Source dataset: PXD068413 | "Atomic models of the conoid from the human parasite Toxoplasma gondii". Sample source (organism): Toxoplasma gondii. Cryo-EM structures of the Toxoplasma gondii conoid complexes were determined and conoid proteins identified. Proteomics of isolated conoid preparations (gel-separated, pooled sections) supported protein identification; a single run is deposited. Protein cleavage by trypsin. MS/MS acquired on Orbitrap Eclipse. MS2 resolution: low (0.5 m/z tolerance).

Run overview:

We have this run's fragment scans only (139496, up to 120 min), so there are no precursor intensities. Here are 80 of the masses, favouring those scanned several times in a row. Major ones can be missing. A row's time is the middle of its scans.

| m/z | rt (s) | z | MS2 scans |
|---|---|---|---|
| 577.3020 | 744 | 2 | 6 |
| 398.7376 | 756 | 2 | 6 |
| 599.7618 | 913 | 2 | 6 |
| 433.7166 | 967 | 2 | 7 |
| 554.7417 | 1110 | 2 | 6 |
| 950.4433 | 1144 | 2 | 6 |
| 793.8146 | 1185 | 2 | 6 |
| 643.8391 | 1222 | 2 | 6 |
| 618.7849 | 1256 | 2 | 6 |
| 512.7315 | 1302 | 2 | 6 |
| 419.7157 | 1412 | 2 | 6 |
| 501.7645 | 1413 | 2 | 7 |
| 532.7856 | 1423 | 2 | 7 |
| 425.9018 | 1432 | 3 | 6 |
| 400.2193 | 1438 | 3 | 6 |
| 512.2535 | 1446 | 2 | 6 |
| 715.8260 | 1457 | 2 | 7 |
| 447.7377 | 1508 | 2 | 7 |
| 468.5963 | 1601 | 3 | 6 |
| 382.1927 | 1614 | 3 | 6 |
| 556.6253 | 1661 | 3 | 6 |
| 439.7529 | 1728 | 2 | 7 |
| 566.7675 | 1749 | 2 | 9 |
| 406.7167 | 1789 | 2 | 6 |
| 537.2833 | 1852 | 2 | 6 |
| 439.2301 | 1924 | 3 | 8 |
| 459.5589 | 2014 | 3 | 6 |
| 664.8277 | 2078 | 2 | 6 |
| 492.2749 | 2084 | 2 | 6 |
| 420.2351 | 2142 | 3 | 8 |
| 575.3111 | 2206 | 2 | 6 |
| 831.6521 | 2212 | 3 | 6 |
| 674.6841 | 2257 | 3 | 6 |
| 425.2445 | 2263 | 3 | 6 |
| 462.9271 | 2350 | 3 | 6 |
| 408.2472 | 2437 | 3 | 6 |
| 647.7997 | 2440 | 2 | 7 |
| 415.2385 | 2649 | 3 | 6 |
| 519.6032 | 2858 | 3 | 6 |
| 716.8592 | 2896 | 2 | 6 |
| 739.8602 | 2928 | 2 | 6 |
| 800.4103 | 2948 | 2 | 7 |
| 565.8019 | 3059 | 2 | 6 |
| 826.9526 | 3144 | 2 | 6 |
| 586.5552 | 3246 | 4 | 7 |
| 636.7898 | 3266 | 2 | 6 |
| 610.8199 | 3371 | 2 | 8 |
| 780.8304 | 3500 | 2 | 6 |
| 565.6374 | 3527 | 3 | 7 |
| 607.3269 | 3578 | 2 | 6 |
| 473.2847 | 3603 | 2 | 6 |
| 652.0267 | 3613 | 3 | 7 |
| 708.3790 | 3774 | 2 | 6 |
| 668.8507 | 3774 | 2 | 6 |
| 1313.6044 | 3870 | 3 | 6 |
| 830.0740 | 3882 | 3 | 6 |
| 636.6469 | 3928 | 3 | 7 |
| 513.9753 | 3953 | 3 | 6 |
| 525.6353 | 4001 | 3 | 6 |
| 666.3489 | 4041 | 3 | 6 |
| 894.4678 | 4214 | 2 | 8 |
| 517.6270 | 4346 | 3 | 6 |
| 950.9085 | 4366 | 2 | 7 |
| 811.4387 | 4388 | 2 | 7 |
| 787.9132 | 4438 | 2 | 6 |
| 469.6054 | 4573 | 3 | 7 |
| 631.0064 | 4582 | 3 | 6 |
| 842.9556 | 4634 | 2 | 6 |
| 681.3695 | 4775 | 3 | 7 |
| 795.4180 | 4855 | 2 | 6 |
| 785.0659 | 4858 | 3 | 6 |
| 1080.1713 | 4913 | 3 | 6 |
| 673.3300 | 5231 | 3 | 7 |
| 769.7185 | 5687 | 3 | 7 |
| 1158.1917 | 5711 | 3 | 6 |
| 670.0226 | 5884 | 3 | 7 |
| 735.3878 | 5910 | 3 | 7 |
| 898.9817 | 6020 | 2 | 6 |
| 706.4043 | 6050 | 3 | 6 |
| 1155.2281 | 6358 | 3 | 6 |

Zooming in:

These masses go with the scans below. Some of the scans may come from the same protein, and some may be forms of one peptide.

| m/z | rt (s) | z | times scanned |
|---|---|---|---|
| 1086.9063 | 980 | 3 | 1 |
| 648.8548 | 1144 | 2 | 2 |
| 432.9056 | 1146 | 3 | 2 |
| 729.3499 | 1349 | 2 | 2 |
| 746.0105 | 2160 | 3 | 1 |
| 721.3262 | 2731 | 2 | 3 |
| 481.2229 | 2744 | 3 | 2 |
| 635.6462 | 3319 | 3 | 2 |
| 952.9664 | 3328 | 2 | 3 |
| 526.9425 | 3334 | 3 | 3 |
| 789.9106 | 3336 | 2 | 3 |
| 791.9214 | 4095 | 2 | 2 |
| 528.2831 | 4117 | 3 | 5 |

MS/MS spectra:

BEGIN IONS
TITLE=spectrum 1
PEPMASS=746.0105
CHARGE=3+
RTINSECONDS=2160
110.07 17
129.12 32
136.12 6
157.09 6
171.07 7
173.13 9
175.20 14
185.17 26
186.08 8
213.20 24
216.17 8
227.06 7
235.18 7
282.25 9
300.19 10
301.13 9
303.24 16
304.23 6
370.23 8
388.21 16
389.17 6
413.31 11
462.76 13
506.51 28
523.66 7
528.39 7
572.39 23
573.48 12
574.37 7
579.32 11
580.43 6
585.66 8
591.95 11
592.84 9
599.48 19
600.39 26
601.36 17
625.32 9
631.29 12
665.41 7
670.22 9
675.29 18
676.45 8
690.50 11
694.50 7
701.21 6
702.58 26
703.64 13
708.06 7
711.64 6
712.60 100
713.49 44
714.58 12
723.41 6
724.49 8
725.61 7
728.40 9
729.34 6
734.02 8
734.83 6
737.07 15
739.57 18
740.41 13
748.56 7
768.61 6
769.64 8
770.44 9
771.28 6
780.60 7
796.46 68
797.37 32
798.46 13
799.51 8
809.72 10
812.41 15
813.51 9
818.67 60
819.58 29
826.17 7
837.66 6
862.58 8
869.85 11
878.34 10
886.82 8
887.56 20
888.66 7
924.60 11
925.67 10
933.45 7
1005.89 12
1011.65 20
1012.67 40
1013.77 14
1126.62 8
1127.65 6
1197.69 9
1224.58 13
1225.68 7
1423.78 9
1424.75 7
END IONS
Peaks accounted for:
- 110.07: immonium H
- 136.12: immonium Y
- 157.09: y1-18
- 175.20: y1
- 185.17: a2
- 213.20: b2
- 282.25: b3-18
- 300.19: b3
- 303.24: y2
- 462.76: y7^2
- 506.51: y8^2
- 572.39: a5
- 579.32: y4
- 591.95: y15^3
- 599.48: y10^2
- 600.39: b5
- 675.29: y17^3
- 712.60: y12^2
- 796.46: y6
- 797.37: y6 iso1
- 812.41: b7
- 813.51: b7 iso1
- 818.67: y14^2
- 924.60: y7
- 1011.65: y8
- 1126.62: y9
- 1127.65: y9 iso1
- 1197.69: y10
- 1224.58: b11
- 1225.68: b11 iso1
- 1423.78: y12
- 1424.75: y12 iso1
Suggested sequence: VLSYHPDPEADSKGC(cam)FEQR picked at isotope +1
Confidence in the match: 0.99
From: Uncharacterized protein (TGME49_235380, S8EZW4)

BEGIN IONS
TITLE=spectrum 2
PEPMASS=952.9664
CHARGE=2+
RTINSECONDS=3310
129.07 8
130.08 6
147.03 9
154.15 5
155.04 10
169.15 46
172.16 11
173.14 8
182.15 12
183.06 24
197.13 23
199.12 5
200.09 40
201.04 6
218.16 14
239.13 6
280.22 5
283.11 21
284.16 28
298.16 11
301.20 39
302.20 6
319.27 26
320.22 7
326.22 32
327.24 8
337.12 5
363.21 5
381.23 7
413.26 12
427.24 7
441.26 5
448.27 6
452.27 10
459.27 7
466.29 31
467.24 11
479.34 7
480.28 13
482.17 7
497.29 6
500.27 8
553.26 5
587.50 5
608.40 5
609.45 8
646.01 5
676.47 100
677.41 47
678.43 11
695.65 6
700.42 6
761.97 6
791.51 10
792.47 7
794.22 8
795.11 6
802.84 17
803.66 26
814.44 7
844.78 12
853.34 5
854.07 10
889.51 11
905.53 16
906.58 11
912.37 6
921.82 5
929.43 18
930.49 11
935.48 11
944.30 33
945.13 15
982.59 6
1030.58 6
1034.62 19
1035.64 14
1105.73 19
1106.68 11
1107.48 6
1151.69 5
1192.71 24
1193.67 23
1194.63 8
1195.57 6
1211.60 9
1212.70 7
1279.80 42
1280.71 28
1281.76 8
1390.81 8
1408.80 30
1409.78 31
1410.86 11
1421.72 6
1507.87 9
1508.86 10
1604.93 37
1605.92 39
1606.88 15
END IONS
Peaks accounted for:
- 172.16: a2
- 182.15: b2-18
- 183.06: b2-17
- 200.09: b2
- 218.16: y2
- 283.11: b3-18
- 284.16: b3-17
- 301.20: b3
- 319.27: y3
- 381.23: b4-17
- 448.27: y4-18
- 466.29: y4
- 467.24: y4 iso1
- 479.34: b5-18
- 480.28: b5-17
- 497.29: b5
- 608.40: b6-18
- 609.45: b6-17
- 676.47: y6
- 677.41: y6 iso1
- 791.51: y7
- 905.53: y8
- 906.58: y8 iso1
- 944.30: precursor-18^2
- 982.59: b10-18
- 1034.62: y9
- 1035.64: y9 iso1
- 1105.73: y10
- 1106.68: y10 iso1
- 1192.71: y11
- 1211.60: b12-18
- 1279.80: y12
- 1280.71: y12 iso1
- 1390.81: y13-18
- 1408.80: y13
- 1409.78: y13 iso1
- 1421.72: b14-18
- 1507.87: y14
- 1508.86: y14 iso1
- 1604.93: y15
- 1605.92: y15 iso1
Suggested sequence: QATPVESSAENDPIFTAK
Confidence in the match: 0.99
From: Uncharacterized protein (TGME49_235380, S8EZW4)

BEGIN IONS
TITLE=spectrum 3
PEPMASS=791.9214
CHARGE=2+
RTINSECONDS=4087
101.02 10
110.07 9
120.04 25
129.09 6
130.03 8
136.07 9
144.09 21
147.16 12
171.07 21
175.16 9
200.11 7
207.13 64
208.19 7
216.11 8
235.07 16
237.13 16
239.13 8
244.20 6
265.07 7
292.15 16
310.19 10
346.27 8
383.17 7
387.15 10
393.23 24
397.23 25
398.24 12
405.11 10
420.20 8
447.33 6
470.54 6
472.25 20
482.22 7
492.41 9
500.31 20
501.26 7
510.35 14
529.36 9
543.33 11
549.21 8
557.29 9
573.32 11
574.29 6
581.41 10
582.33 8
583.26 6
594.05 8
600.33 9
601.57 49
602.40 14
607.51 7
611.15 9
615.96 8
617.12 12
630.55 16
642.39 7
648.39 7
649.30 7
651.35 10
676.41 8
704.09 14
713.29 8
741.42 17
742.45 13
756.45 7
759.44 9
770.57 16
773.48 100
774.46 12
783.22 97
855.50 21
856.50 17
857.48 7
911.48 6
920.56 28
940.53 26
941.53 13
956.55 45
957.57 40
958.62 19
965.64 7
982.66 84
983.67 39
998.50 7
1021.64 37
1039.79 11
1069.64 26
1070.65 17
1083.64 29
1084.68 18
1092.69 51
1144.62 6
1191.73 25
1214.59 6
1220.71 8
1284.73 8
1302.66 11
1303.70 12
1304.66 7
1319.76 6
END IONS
Peaks accounted for:
- 110.07: immonium H
- 120.04: immonium F
- 175.16: y1
- 472.25: a5
- 482.22: b5-18
- 500.31: b5
- 501.26: b5 iso1
- 529.36: y4
- 573.32: a6
- 600.33: y5
- 611.15: y11^2
- 648.39: b13^2
- 770.57: y7
- 783.22: precursor-18^2
- 982.66: y9
- 983.67: y9 iso1
- 1083.64: y10
- 1084.68: y10 iso1
- 1220.71: y11
Suggested sequence: SAFGHTPDAVAQLLR
Confidence in the match: 0.98
From: Uncharacterized protein (TGME49_235380, S8EZW4)

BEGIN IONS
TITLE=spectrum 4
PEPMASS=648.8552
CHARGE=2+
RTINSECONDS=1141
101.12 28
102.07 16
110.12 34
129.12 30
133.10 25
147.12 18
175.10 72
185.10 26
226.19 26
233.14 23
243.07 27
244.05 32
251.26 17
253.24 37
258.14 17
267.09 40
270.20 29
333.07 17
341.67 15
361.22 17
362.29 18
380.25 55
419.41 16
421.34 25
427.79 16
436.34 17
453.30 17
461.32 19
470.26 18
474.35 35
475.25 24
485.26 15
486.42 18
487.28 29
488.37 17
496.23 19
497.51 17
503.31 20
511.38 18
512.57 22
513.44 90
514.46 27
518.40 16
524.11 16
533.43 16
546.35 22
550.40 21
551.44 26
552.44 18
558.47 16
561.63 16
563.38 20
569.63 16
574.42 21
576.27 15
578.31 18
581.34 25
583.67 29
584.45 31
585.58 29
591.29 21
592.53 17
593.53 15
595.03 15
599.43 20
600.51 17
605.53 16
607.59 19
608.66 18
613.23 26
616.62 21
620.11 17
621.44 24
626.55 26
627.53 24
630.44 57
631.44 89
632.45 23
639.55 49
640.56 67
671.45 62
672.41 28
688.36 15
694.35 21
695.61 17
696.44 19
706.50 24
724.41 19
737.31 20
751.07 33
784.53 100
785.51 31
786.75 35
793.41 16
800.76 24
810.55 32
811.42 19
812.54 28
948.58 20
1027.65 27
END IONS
Peaks accounted for:
- 175.10: y1
- 253.24: b2-17
- 270.20: b2
- 380.25: b3-18
- 487.28: y4
- 496.23: b4-17
- 513.44: b4
- 514.46: b4 iso1
- 574.42: y5
- 626.55: b5
- 639.55: precursor-18^2
- 671.45: y6
- 672.41: y6 iso1
- 706.50: b6-17
- 784.53: y7
- 785.51: y7 iso1
- 810.55: b7
- 811.42: b7 iso1
- 1027.65: y9
Suggested sequence: LRQDLPSPNTR
Confidence in the match: 0.99
From: Uncharacterized protein (TGME49_235380, S8EZW4)

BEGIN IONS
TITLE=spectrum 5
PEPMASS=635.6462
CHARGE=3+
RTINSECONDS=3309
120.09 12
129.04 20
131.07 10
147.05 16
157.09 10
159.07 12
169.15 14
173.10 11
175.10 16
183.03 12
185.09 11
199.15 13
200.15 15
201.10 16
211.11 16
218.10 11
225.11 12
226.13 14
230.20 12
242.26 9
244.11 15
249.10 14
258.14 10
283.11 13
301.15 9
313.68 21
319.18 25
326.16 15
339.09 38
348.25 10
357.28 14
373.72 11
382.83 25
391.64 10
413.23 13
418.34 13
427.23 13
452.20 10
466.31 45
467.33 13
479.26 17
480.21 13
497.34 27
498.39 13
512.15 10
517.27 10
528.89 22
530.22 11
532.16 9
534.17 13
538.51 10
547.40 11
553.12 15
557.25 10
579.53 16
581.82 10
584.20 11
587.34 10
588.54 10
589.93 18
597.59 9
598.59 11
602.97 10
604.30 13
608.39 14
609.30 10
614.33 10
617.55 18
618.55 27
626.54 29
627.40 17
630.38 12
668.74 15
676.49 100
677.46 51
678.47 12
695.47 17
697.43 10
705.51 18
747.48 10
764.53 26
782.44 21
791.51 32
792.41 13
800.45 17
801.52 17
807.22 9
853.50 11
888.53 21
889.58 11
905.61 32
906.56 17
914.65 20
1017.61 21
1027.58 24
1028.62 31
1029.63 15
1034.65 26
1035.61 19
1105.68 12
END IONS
The same neutral mass as scan 2, at another charge and at about the same time. The peaks in common include scan 2's b5, y3, y4, y6, y7, y8, y9 and y10.
Peaks accounted for:
- 120.09: immonium F
- 200.15: b2
- 301.15: b3
- 319.18: y3
- 339.09: y6^2
- 466.31: y4
- 467.33: y4 iso1
- 497.34: b5
- 579.53: y5
- 608.39: b6-18
- 676.49: y6
- 677.46: y6 iso1
- 782.44: b8-18
- 791.51: y7
- 792.41: y7 iso1
- 800.45: b8
- 853.50: y16^2 or b9-18
- 888.53: y8-17
- 889.58: y8-17 iso1
- 905.61: y8
- 906.56: y8 iso1
- 1034.65: y9
- 1035.61: y9 iso1
- 1105.68: y10
Suggested sequence: QATPVESSAENDPIFTAK
Confidence in the match: 0.99
From: Uncharacterized protein (TGME49_235380, S8EZW4)

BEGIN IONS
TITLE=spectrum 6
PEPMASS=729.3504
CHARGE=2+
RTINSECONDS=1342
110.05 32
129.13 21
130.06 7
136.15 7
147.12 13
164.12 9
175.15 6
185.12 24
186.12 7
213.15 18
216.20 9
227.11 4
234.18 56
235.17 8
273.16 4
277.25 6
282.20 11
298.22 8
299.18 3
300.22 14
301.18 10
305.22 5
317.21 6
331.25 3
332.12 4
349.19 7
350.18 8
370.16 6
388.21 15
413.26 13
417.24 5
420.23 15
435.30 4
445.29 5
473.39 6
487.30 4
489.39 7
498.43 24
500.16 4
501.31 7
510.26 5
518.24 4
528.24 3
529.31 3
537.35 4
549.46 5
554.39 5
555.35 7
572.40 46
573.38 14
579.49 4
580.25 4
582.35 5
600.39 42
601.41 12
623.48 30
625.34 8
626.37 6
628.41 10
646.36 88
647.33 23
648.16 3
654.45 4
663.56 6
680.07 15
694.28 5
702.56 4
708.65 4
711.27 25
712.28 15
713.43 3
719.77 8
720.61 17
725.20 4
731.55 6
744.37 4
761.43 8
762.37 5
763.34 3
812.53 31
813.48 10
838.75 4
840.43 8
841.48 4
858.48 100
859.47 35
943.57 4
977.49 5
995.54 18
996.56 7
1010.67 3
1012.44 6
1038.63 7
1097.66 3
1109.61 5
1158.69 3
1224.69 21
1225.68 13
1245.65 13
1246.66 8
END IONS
Peaks accounted for:
- 110.05: immonium H
- 129.13: y1-18
- 136.15: immonium Y
- 147.12: y1
- 185.12: a2
- 213.15: b2
- 216.20: y2-18
- 234.18: y2
- 282.20: b3-18
- 300.22: b3
- 331.25: y3-18
- 349.19: y3
- 420.23: y4
- 435.30: a4
- 445.29: b4-18
- 498.43: y9^2
- 549.46: y5
- 572.40: a5
- 582.35: b5-18
- 600.39: b5
- 601.41: b5 iso1
- 623.48: y11^2
- 628.41: y6-18
- 646.36: y6
- 647.33: y6 iso1
- 680.07: y12^2
- 720.61: precursor-18^2
- 744.37: y7-17
- 761.43: y7
- 762.37: y7 iso1
- 812.53: b7
- 813.48: b7 iso1
- 840.43: y8-18
- 858.48: y8
- 859.47: y8 iso1
- 977.49: y9-18
- 995.54: y9
- 996.56: y9 iso1
- 1038.63: b9
- 1109.61: b10
- 1158.69: y10
- 1224.69: b11
- 1225.68: b11 iso1
- 1245.65: y11
- 1246.66: y11 iso1
Suggested sequence: VLSYHPDPEADSK
Confidence in the match: 0.99
From: Uncharacterized protein (TGME49_235380, S8EZW4)

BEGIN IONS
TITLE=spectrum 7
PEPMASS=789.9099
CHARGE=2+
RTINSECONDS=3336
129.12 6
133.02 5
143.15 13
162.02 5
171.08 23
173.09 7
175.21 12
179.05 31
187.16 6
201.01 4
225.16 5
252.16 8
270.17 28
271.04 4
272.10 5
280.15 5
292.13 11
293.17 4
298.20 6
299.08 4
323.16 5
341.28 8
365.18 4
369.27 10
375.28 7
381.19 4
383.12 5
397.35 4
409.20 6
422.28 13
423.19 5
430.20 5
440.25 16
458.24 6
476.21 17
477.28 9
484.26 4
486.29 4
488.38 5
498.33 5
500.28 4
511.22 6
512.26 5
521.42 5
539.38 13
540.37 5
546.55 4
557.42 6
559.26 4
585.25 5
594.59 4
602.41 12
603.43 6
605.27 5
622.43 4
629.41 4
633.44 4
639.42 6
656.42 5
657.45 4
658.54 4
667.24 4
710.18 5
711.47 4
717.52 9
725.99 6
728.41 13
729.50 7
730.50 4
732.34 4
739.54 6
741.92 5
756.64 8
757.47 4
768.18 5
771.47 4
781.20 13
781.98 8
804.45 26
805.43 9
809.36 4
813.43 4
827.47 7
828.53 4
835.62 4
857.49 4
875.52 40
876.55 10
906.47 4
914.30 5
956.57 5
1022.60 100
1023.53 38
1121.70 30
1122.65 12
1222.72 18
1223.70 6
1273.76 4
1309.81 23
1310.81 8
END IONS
Peaks accounted for:
- 143.15: a2
- 171.08: b2
- 175.21: y1
- 252.16: b3-18
- 270.17: b3
- 375.28: y3
- 440.25: b5-18
- 539.38: b6-18
- 540.37: b6-18 iso1
- 557.42: b6
- 602.41: y5
- 603.43: y5 iso1
- 717.52: y6
- 781.20: precursor-18^2
- 804.45: y7
- 805.43: y7 iso1
- 857.49: y8-18
- 875.52: y8
- 876.55: y8 iso1
- 1022.60: y9
- 1023.53: y9 iso1
- 1121.70: y10
- 1122.65: y10 iso1
- 1222.72: y11
- 1223.70: y11 iso1
- 1309.81: y12
- 1310.81: y12 iso1
Suggested sequence: AVVSTVFASDQVAER
Confidence in the match: 0.99
From: Uncharacterized protein (TGME49_235380, S8EZW4)

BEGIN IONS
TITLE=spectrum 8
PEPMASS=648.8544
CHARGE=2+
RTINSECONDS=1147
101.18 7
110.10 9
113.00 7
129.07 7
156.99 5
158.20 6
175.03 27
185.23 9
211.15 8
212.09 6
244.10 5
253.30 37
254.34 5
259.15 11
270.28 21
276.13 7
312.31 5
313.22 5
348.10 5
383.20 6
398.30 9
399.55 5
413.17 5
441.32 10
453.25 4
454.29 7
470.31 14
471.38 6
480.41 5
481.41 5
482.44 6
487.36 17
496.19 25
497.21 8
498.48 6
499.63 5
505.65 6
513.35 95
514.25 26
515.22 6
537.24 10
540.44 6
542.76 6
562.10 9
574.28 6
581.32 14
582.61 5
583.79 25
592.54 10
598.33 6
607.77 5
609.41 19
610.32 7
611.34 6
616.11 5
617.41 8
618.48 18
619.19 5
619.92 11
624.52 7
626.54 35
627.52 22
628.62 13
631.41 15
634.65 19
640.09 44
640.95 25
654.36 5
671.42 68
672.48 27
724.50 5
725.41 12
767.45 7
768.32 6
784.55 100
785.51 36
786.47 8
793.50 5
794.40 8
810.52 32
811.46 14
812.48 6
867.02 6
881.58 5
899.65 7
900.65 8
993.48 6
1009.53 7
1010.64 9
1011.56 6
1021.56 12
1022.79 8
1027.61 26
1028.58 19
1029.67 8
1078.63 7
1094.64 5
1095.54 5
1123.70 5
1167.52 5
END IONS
The same precursor as scan 4 and at about the same time. The peaks in common include that scan's b4, b5, b7, y4, y5, y6, y7 and y9.
Peaks accounted for:
- 158.20: y1-17
- 253.30: b2-17
- 259.15: y2-17
- 270.28: b2
- 276.13: y2
- 398.30: b3
- 441.32: y8-18^2
- 470.31: y4-17
- 487.36: y4
- 496.19: b4-17
- 497.21: b4-17 iso1
- 513.35: b4
- 514.25: b4 iso1
- 562.10: b10^2
- 574.28: y5
- 592.54: y10^2
- 609.41: b5-17
- 610.32: b5-17 iso1
- 626.54: b5
- 640.09: precursor-18^2
- 654.36: y6-17
- 671.42: y6
- 672.48: y6 iso1
- 767.45: y7-17
- 784.55: y7
- 785.51: y7 iso1
- 793.50: b7-17
- 810.52: b7
- 811.46: b7 iso1
- 881.58: y8-18
- 899.65: y8
- 1009.53: y9-18
- 1010.64: y9-17
- 1011.56: y9-17 iso1
- 1021.56: b9
- 1027.61: y9
- 1028.58: y9 iso1
- 1094.64: a10
Suggested sequence: LRQDLPSPNTR
Confidence in the match: 0.99
From: Uncharacterized protein (TGME49_235380, S8EZW4)

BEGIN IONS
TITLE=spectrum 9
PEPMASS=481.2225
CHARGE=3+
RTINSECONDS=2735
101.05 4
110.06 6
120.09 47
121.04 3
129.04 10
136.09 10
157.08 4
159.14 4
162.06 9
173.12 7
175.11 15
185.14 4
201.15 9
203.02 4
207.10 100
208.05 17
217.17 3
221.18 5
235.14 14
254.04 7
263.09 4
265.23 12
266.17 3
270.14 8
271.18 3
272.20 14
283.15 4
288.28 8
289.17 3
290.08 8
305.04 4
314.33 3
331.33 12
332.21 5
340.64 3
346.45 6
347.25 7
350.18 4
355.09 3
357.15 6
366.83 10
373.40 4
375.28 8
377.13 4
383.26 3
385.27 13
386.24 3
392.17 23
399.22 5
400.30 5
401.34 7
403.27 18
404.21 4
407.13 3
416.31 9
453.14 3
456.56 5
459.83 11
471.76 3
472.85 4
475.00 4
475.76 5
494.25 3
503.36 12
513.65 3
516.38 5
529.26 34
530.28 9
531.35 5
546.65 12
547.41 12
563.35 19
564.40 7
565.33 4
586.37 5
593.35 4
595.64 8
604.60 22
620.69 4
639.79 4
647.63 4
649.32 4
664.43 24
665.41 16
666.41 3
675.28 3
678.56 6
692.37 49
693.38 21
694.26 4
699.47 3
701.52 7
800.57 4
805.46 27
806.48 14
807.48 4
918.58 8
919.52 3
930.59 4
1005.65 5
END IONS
Peaks accounted for:
- 110.06: immonium H
- 120.09: immonium F
- 136.09: immonium Y
- 175.11: y1
- 207.10: a2
- 217.17: b2-18
- 235.14: b2
- 265.23: y4^2
- 350.18: b3
- 366.83: b7-18^2
- 392.17: y3
- 403.27: y6^2 or y10^3
- 459.83: y7^2
- 503.36: y8^2
- 529.26: y4
- 530.28: y4 iso1
- 546.65: y9^2
- 604.60: y10^2
- 675.28: y5-17
- 692.37: y5
- 693.38: y5 iso1
- 805.46: y6
- 806.48: y6 iso1
- 918.58: y7
- 919.52: y7 iso1
Suggested sequence: SFDSSLLYHGC(cam)R
Confidence in the match: 0.99
From: Uncharacterized protein (TGME49_235380, S8EZW4)

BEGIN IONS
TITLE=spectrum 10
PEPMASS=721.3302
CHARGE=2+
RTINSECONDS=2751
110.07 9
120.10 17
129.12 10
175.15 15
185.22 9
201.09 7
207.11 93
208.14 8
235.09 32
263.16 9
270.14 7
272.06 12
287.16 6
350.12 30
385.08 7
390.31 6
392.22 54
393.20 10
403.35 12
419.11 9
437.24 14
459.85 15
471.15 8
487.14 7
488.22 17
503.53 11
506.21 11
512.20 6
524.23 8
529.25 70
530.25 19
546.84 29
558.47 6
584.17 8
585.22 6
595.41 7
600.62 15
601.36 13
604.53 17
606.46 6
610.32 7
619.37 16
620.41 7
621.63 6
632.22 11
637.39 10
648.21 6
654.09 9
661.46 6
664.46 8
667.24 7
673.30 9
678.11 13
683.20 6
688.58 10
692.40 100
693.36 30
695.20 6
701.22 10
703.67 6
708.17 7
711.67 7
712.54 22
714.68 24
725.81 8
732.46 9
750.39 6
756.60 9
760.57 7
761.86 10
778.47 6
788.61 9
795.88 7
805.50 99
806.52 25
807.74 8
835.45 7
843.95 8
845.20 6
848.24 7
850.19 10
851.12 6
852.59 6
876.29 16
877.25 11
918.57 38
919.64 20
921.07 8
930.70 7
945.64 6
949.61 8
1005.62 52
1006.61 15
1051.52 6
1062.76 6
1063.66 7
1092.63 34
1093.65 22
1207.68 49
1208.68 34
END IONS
Same neutral mass as scan 9, at another charge and at about the same time. The peaks in common include scan 9's y4, y5, y6, y7, y7^2, y8^2, y9^2 and y10^2.
Peaks accounted for:
- 110.07: immonium H
- 120.10: immonium F
- 175.15: y1
- 207.11: a2
- 235.09: b2
- 350.12: b3
- 392.22: y3
- 393.20: y3 iso1
- 403.35: y6^2
- 437.24: b4
- 459.85: y7^2
- 503.53: y8^2
- 506.21: b5-18
- 512.20: y4-17
- 524.23: b5
- 529.25: y4
- 530.25: y4 iso1
- 546.84: y9^2
- 604.53: y10^2
- 619.37: b6-18
- 620.41: b6-18 iso1
- 637.39: b6
- 678.11: y11^2
- 692.40: y5
- 693.36: y5 iso1
- 712.54: precursor-18^2
- 732.46: b7-18
- 750.39: b7
- 805.50: y6
- 806.52: y6 iso1
- 918.57: y7
- 919.64: y7 iso1
- 1005.62: y8
- 1006.61: y8 iso1
- 1092.63: y9
- 1093.65: y9 iso1
- 1207.68: y10
- 1208.68: y10 iso1
Suggested sequence: SFDSSLLYHGC(cam)R
Confidence in the match: 0.99
From: Uncharacterized protein (TGME49_235380, S8EZW4)

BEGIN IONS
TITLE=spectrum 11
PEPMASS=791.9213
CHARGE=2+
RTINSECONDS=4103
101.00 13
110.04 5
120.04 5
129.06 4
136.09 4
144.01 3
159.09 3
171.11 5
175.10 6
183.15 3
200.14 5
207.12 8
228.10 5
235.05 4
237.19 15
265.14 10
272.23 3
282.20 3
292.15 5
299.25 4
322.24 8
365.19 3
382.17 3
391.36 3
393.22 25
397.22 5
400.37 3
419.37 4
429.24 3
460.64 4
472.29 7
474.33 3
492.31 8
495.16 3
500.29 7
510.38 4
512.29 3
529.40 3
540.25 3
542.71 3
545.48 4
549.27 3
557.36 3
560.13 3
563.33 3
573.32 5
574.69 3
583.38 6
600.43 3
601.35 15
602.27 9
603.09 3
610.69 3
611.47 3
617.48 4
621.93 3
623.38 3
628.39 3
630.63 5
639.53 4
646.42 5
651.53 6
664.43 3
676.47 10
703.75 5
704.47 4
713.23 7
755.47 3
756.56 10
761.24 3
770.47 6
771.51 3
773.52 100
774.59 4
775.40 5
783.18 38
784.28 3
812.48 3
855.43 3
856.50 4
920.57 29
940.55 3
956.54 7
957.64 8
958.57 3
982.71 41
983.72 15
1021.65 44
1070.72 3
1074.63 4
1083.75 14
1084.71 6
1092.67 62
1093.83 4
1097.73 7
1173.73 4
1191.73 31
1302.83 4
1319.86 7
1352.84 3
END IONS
Same precursor as scan 3 and at about the same time. Shared peaks include that scan's b5, y1, y4, y5, y9 and y10.
Peaks accounted for:
- 110.04: immonium H
- 159.09: b2
- 175.10: y1
- 472.29: a5
- 500.29: b5
- 529.40: y4
- 573.32: a6
- 600.43: y5
- 601.35: b6
- 783.18: precursor-18^2
- 982.71: y9
- 1083.75: y10
- 1084.71: y10 iso1
Suggested sequence: SAFGHTPDAVAQLLR
Confidence in the match: 0.99
From: Uncharacterized protein (TGME49_235380, S8EZW4)

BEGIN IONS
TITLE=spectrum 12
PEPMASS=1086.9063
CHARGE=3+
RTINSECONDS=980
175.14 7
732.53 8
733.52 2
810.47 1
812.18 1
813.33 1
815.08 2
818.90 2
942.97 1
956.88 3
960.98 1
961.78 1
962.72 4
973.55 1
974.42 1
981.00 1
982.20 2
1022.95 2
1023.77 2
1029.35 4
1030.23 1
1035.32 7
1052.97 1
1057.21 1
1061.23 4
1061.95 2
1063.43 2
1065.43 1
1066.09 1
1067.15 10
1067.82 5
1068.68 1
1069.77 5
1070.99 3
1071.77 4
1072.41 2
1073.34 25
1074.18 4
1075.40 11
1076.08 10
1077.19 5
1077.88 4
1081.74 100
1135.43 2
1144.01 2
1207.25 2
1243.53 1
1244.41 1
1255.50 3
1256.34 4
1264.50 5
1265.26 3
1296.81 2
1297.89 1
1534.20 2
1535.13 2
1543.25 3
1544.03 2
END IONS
Peaks accounted for:
- 732.53: y6
- 733.52: y6 iso1
- 818.90: y14^2
- 1264.50: b24^2
- 1296.81: y11
- 1297.89: y11 iso1
Suggested sequence: SSAEAGKGERPLVPSRPSRPSQHDSTQLKR
Confidence in the match: 0.90
From: Uncharacterized protein (TGME49_235380, S8EZW4)

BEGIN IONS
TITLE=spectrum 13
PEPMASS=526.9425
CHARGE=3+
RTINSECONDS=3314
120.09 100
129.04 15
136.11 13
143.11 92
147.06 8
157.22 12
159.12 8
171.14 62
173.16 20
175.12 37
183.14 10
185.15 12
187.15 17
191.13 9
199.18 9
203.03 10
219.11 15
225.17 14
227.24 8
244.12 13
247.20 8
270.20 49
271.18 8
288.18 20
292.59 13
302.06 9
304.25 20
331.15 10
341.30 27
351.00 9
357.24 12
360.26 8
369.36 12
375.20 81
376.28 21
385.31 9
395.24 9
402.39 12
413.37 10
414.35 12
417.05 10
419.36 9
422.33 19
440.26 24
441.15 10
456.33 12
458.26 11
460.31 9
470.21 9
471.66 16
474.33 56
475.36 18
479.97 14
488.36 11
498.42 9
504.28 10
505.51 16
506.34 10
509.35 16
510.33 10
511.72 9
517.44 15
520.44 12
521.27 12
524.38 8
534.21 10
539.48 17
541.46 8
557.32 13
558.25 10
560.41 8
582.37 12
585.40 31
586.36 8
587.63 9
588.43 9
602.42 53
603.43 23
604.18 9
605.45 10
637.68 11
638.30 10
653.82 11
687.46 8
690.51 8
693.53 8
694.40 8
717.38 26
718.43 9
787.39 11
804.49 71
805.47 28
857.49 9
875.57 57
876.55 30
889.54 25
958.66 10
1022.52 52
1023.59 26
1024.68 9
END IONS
Same neutral mass as scan 7, in a different charge state and at about the same time. Recurring here: that scan's b6, y1, y3, y5, y6, y7, y8 and y9.
Peaks accounted for:
- 120.09: immonium F
- 143.11: a2
- 171.14: b2
- 175.12: y1
- 270.20: b3
- 304.25: y2
- 357.24: b4
- 375.20: y3
- 376.28: y3 iso1
- 440.26: b5-18
- 441.15: b5-18 iso1
- 456.33: y4-18
- 458.26: b5
- 474.33: y4
- 475.36: y4 iso1
- 511.72: y9^2
- 557.32: b6
- 602.42: y5
- 603.43: y5 iso1
- 717.38: y6
- 718.43: y6 iso1
- 804.49: y7
- 805.47: y7 iso1
- 875.57: y8
- 876.55: y8 iso1
- 1022.52: y9
- 1023.59: y9 iso1
Suggested sequence: AVVSTVFASDQVAER
Confidence in the match: 0.99
From: Uncharacterized protein (TGME49_235380, S8EZW4)

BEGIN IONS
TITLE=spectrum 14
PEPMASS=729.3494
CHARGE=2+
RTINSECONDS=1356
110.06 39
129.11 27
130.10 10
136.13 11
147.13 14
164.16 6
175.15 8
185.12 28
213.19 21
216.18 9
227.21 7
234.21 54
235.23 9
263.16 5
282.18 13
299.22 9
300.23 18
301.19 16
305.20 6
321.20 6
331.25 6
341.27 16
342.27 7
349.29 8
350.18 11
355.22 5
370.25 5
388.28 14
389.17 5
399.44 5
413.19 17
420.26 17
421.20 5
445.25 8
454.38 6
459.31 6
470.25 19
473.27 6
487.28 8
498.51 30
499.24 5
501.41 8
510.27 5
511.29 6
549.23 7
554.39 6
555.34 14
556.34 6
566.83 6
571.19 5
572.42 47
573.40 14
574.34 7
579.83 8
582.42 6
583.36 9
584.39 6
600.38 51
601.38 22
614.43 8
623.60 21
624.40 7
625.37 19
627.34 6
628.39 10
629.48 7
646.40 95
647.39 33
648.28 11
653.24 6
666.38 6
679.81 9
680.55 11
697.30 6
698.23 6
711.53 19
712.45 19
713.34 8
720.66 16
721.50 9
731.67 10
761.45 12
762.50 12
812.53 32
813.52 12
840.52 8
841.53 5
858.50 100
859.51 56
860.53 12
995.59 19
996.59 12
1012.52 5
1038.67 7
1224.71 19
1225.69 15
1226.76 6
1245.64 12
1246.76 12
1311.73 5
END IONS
Same precursor as scan 6 and at about the same time. The peaks in common include that scan's y6, y7, y8, y9, y9^2, y11, y11^2 and y12^2.
Peaks accounted for:
- 110.06: immonium H
- 129.11: y1-18
- 136.13: immonium Y
- 147.13: y1
- 213.19: b2
- 216.18: y2-18
- 234.21: y2
- 282.18: b3-18
- 300.23: b3
- 331.25: y3-18
- 349.29: y3
- 420.26: y4
- 421.20: y4 iso1
- 445.25: b4-18
- 498.51: y9^2
- 549.23: y5
- 555.34: b10^2
- 572.42: a5
- 579.83: y10^2
- 582.42: b5-18
- 600.38: b5
- 601.38: b5 iso1
- 623.60: y11^2
- 628.39: y6-18
- 646.40: y6
- 647.39: y6 iso1
- 679.81: y12^2
- 697.30: b6
- 720.66: precursor-18^2
- 761.45: y7
- 812.53: b7
- 813.52: b7 iso1
- 858.50: y8
- 859.51: y8 iso1
- 995.59: y9
- 996.59: y9 iso1
- 1038.67: b9
- 1224.71: b11
- 1225.69: b11 iso1
- 1245.64: y11
- 1311.73: b12
Suggested sequence: VLSYHPDPEADSK
Confidence in the match: 0.99
From: Uncharacterized protein (TGME49_235380, S8EZW4)

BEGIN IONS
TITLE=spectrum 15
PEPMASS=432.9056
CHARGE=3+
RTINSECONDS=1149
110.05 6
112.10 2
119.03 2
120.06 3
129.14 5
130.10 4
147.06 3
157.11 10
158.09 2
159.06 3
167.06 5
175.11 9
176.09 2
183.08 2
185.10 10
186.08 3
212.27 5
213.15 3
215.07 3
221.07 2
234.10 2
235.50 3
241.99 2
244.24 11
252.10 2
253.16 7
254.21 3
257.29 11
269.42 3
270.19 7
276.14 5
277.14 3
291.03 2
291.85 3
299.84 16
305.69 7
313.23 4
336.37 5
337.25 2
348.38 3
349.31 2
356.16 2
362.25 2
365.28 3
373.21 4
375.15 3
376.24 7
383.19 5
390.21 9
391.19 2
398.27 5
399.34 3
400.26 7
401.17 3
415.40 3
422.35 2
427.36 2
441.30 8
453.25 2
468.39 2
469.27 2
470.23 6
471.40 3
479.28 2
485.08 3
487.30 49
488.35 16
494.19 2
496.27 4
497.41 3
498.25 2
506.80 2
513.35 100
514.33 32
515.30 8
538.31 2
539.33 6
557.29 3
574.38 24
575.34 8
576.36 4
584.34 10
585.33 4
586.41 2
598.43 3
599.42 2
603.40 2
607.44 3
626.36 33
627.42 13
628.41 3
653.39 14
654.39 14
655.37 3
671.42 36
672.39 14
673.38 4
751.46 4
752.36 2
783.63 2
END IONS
Same neutral mass as scan 8, in a different charge state and at about the same time. Shared peaks include scan 8's b2, b3, b4, b5, y2, y4, y5 and y6.
Peaks accounted for:
- 157.11: y1-18
- 175.11: y1
- 244.24: y4^2
- 257.29: b4^2
- 270.19: b2
- 276.14: y2
- 390.21: y3
- 391.19: y3 iso1
- 398.27: b3
- 441.30: y8-18^2
- 487.30: y4
- 488.35: y4 iso1
- 513.35: b4
- 574.38: y5
- 575.34: y5 iso1
- 626.36: b5
- 627.42: b5 iso1
- 653.39: y6-18
- 671.42: y6
- 672.39: y6 iso1
Suggested sequence: LRQDLPSPNTR
Confidence in the match: 0.99
From: Uncharacterized protein (TGME49_235380, S8EZW4)

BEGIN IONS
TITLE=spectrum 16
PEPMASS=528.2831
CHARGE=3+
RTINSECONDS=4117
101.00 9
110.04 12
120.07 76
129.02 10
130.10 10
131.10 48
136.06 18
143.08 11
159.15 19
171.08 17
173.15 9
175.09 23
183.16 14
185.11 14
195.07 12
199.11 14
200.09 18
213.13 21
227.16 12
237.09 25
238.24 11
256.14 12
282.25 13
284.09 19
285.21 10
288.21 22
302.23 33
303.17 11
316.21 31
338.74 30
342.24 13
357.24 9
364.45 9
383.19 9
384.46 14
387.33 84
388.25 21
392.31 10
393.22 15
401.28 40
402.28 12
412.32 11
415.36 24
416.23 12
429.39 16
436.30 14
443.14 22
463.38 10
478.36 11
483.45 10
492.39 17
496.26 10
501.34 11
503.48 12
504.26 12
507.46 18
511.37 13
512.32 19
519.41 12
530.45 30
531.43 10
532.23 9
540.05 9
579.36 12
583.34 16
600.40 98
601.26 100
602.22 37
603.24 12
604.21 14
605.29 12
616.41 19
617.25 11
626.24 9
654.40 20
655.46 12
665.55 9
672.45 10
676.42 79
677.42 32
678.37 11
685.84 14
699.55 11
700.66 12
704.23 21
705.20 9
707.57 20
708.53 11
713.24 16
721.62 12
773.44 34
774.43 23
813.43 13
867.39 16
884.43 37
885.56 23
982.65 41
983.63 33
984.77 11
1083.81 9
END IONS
Same neutral mass as scan 11, at another charge and at about the same time. Shared peaks include that scan's b2, b6, y1, y5 and y9.
Peaks accounted for:
- 110.04: immonium H
- 120.07: immonium F
- 131.10: a2
- 159.15: b2
- 175.09: y1
- 288.21: y2
- 401.28: y3
- 402.28: y3 iso1
- 511.37: y4-18
- 512.32: y4-17
- 600.40: y5
- 601.26: b6
- 602.22: b6 iso1
- 699.55: y6
- 813.43: b8
- 884.43: b9
- 982.65: y9
Suggested sequence: SAFGHTPDAVAQLLR
Confidence in the match: 0.99
From: Uncharacterized protein (TGME49_235380, S8EZW4)

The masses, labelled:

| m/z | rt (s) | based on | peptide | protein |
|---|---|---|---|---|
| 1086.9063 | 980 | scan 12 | SSAEAGKGERPLVPSRPSRPSQHDSTQLKR | Uncharacterized protein (S8EZW4) |
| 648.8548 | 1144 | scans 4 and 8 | LRQDLPSPNTR | Uncharacterized protein (S8EZW4) |
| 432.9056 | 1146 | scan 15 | LRQDLPSPNTR | Uncharacterized protein (S8EZW4) |
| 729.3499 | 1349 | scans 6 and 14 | VLSYHPDPEADSK | Uncharacterized protein (S8EZW4) |
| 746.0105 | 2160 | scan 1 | VLSYHPDPEADSKGC(cam)FEQR picked at isotope +1 | Uncharacterized protein (S8EZW4) |
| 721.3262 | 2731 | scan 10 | SFDSSLLYHGC(cam)R | Uncharacterized protein (S8EZW4) |
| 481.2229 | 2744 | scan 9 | SFDSSLLYHGC(cam)R | Uncharacterized protein (S8EZW4) |
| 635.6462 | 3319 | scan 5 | QATPVESSAENDPIFTAK | Uncharacterized protein (S8EZW4) |
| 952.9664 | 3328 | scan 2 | QATPVESSAENDPIFTAK | Uncharacterized protein (S8EZW4) |
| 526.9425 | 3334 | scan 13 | AVVSTVFASDQVAER | Uncharacterized protein (S8EZW4) |
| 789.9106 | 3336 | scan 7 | AVVSTVFASDQVAER | Uncharacterized protein (S8EZW4) |
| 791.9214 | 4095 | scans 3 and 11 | SAFGHTPDAVAQLLR | Uncharacterized protein (S8EZW4) |
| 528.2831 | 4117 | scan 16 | SAFGHTPDAVAQLLR | Uncharacterized protein (S8EZW4) |

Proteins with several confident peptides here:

- Scans 1, 2, 3, 4, 5, 6, 7, 8, 9, 10, 11, 12, 13, 14, 15 and 16: 8 peptides of Uncharacterized protein (TGME49_235380, S8EZW4). These scans cover residues 268-293, 318-335, 340-351 and 357-420 of its 583 residues.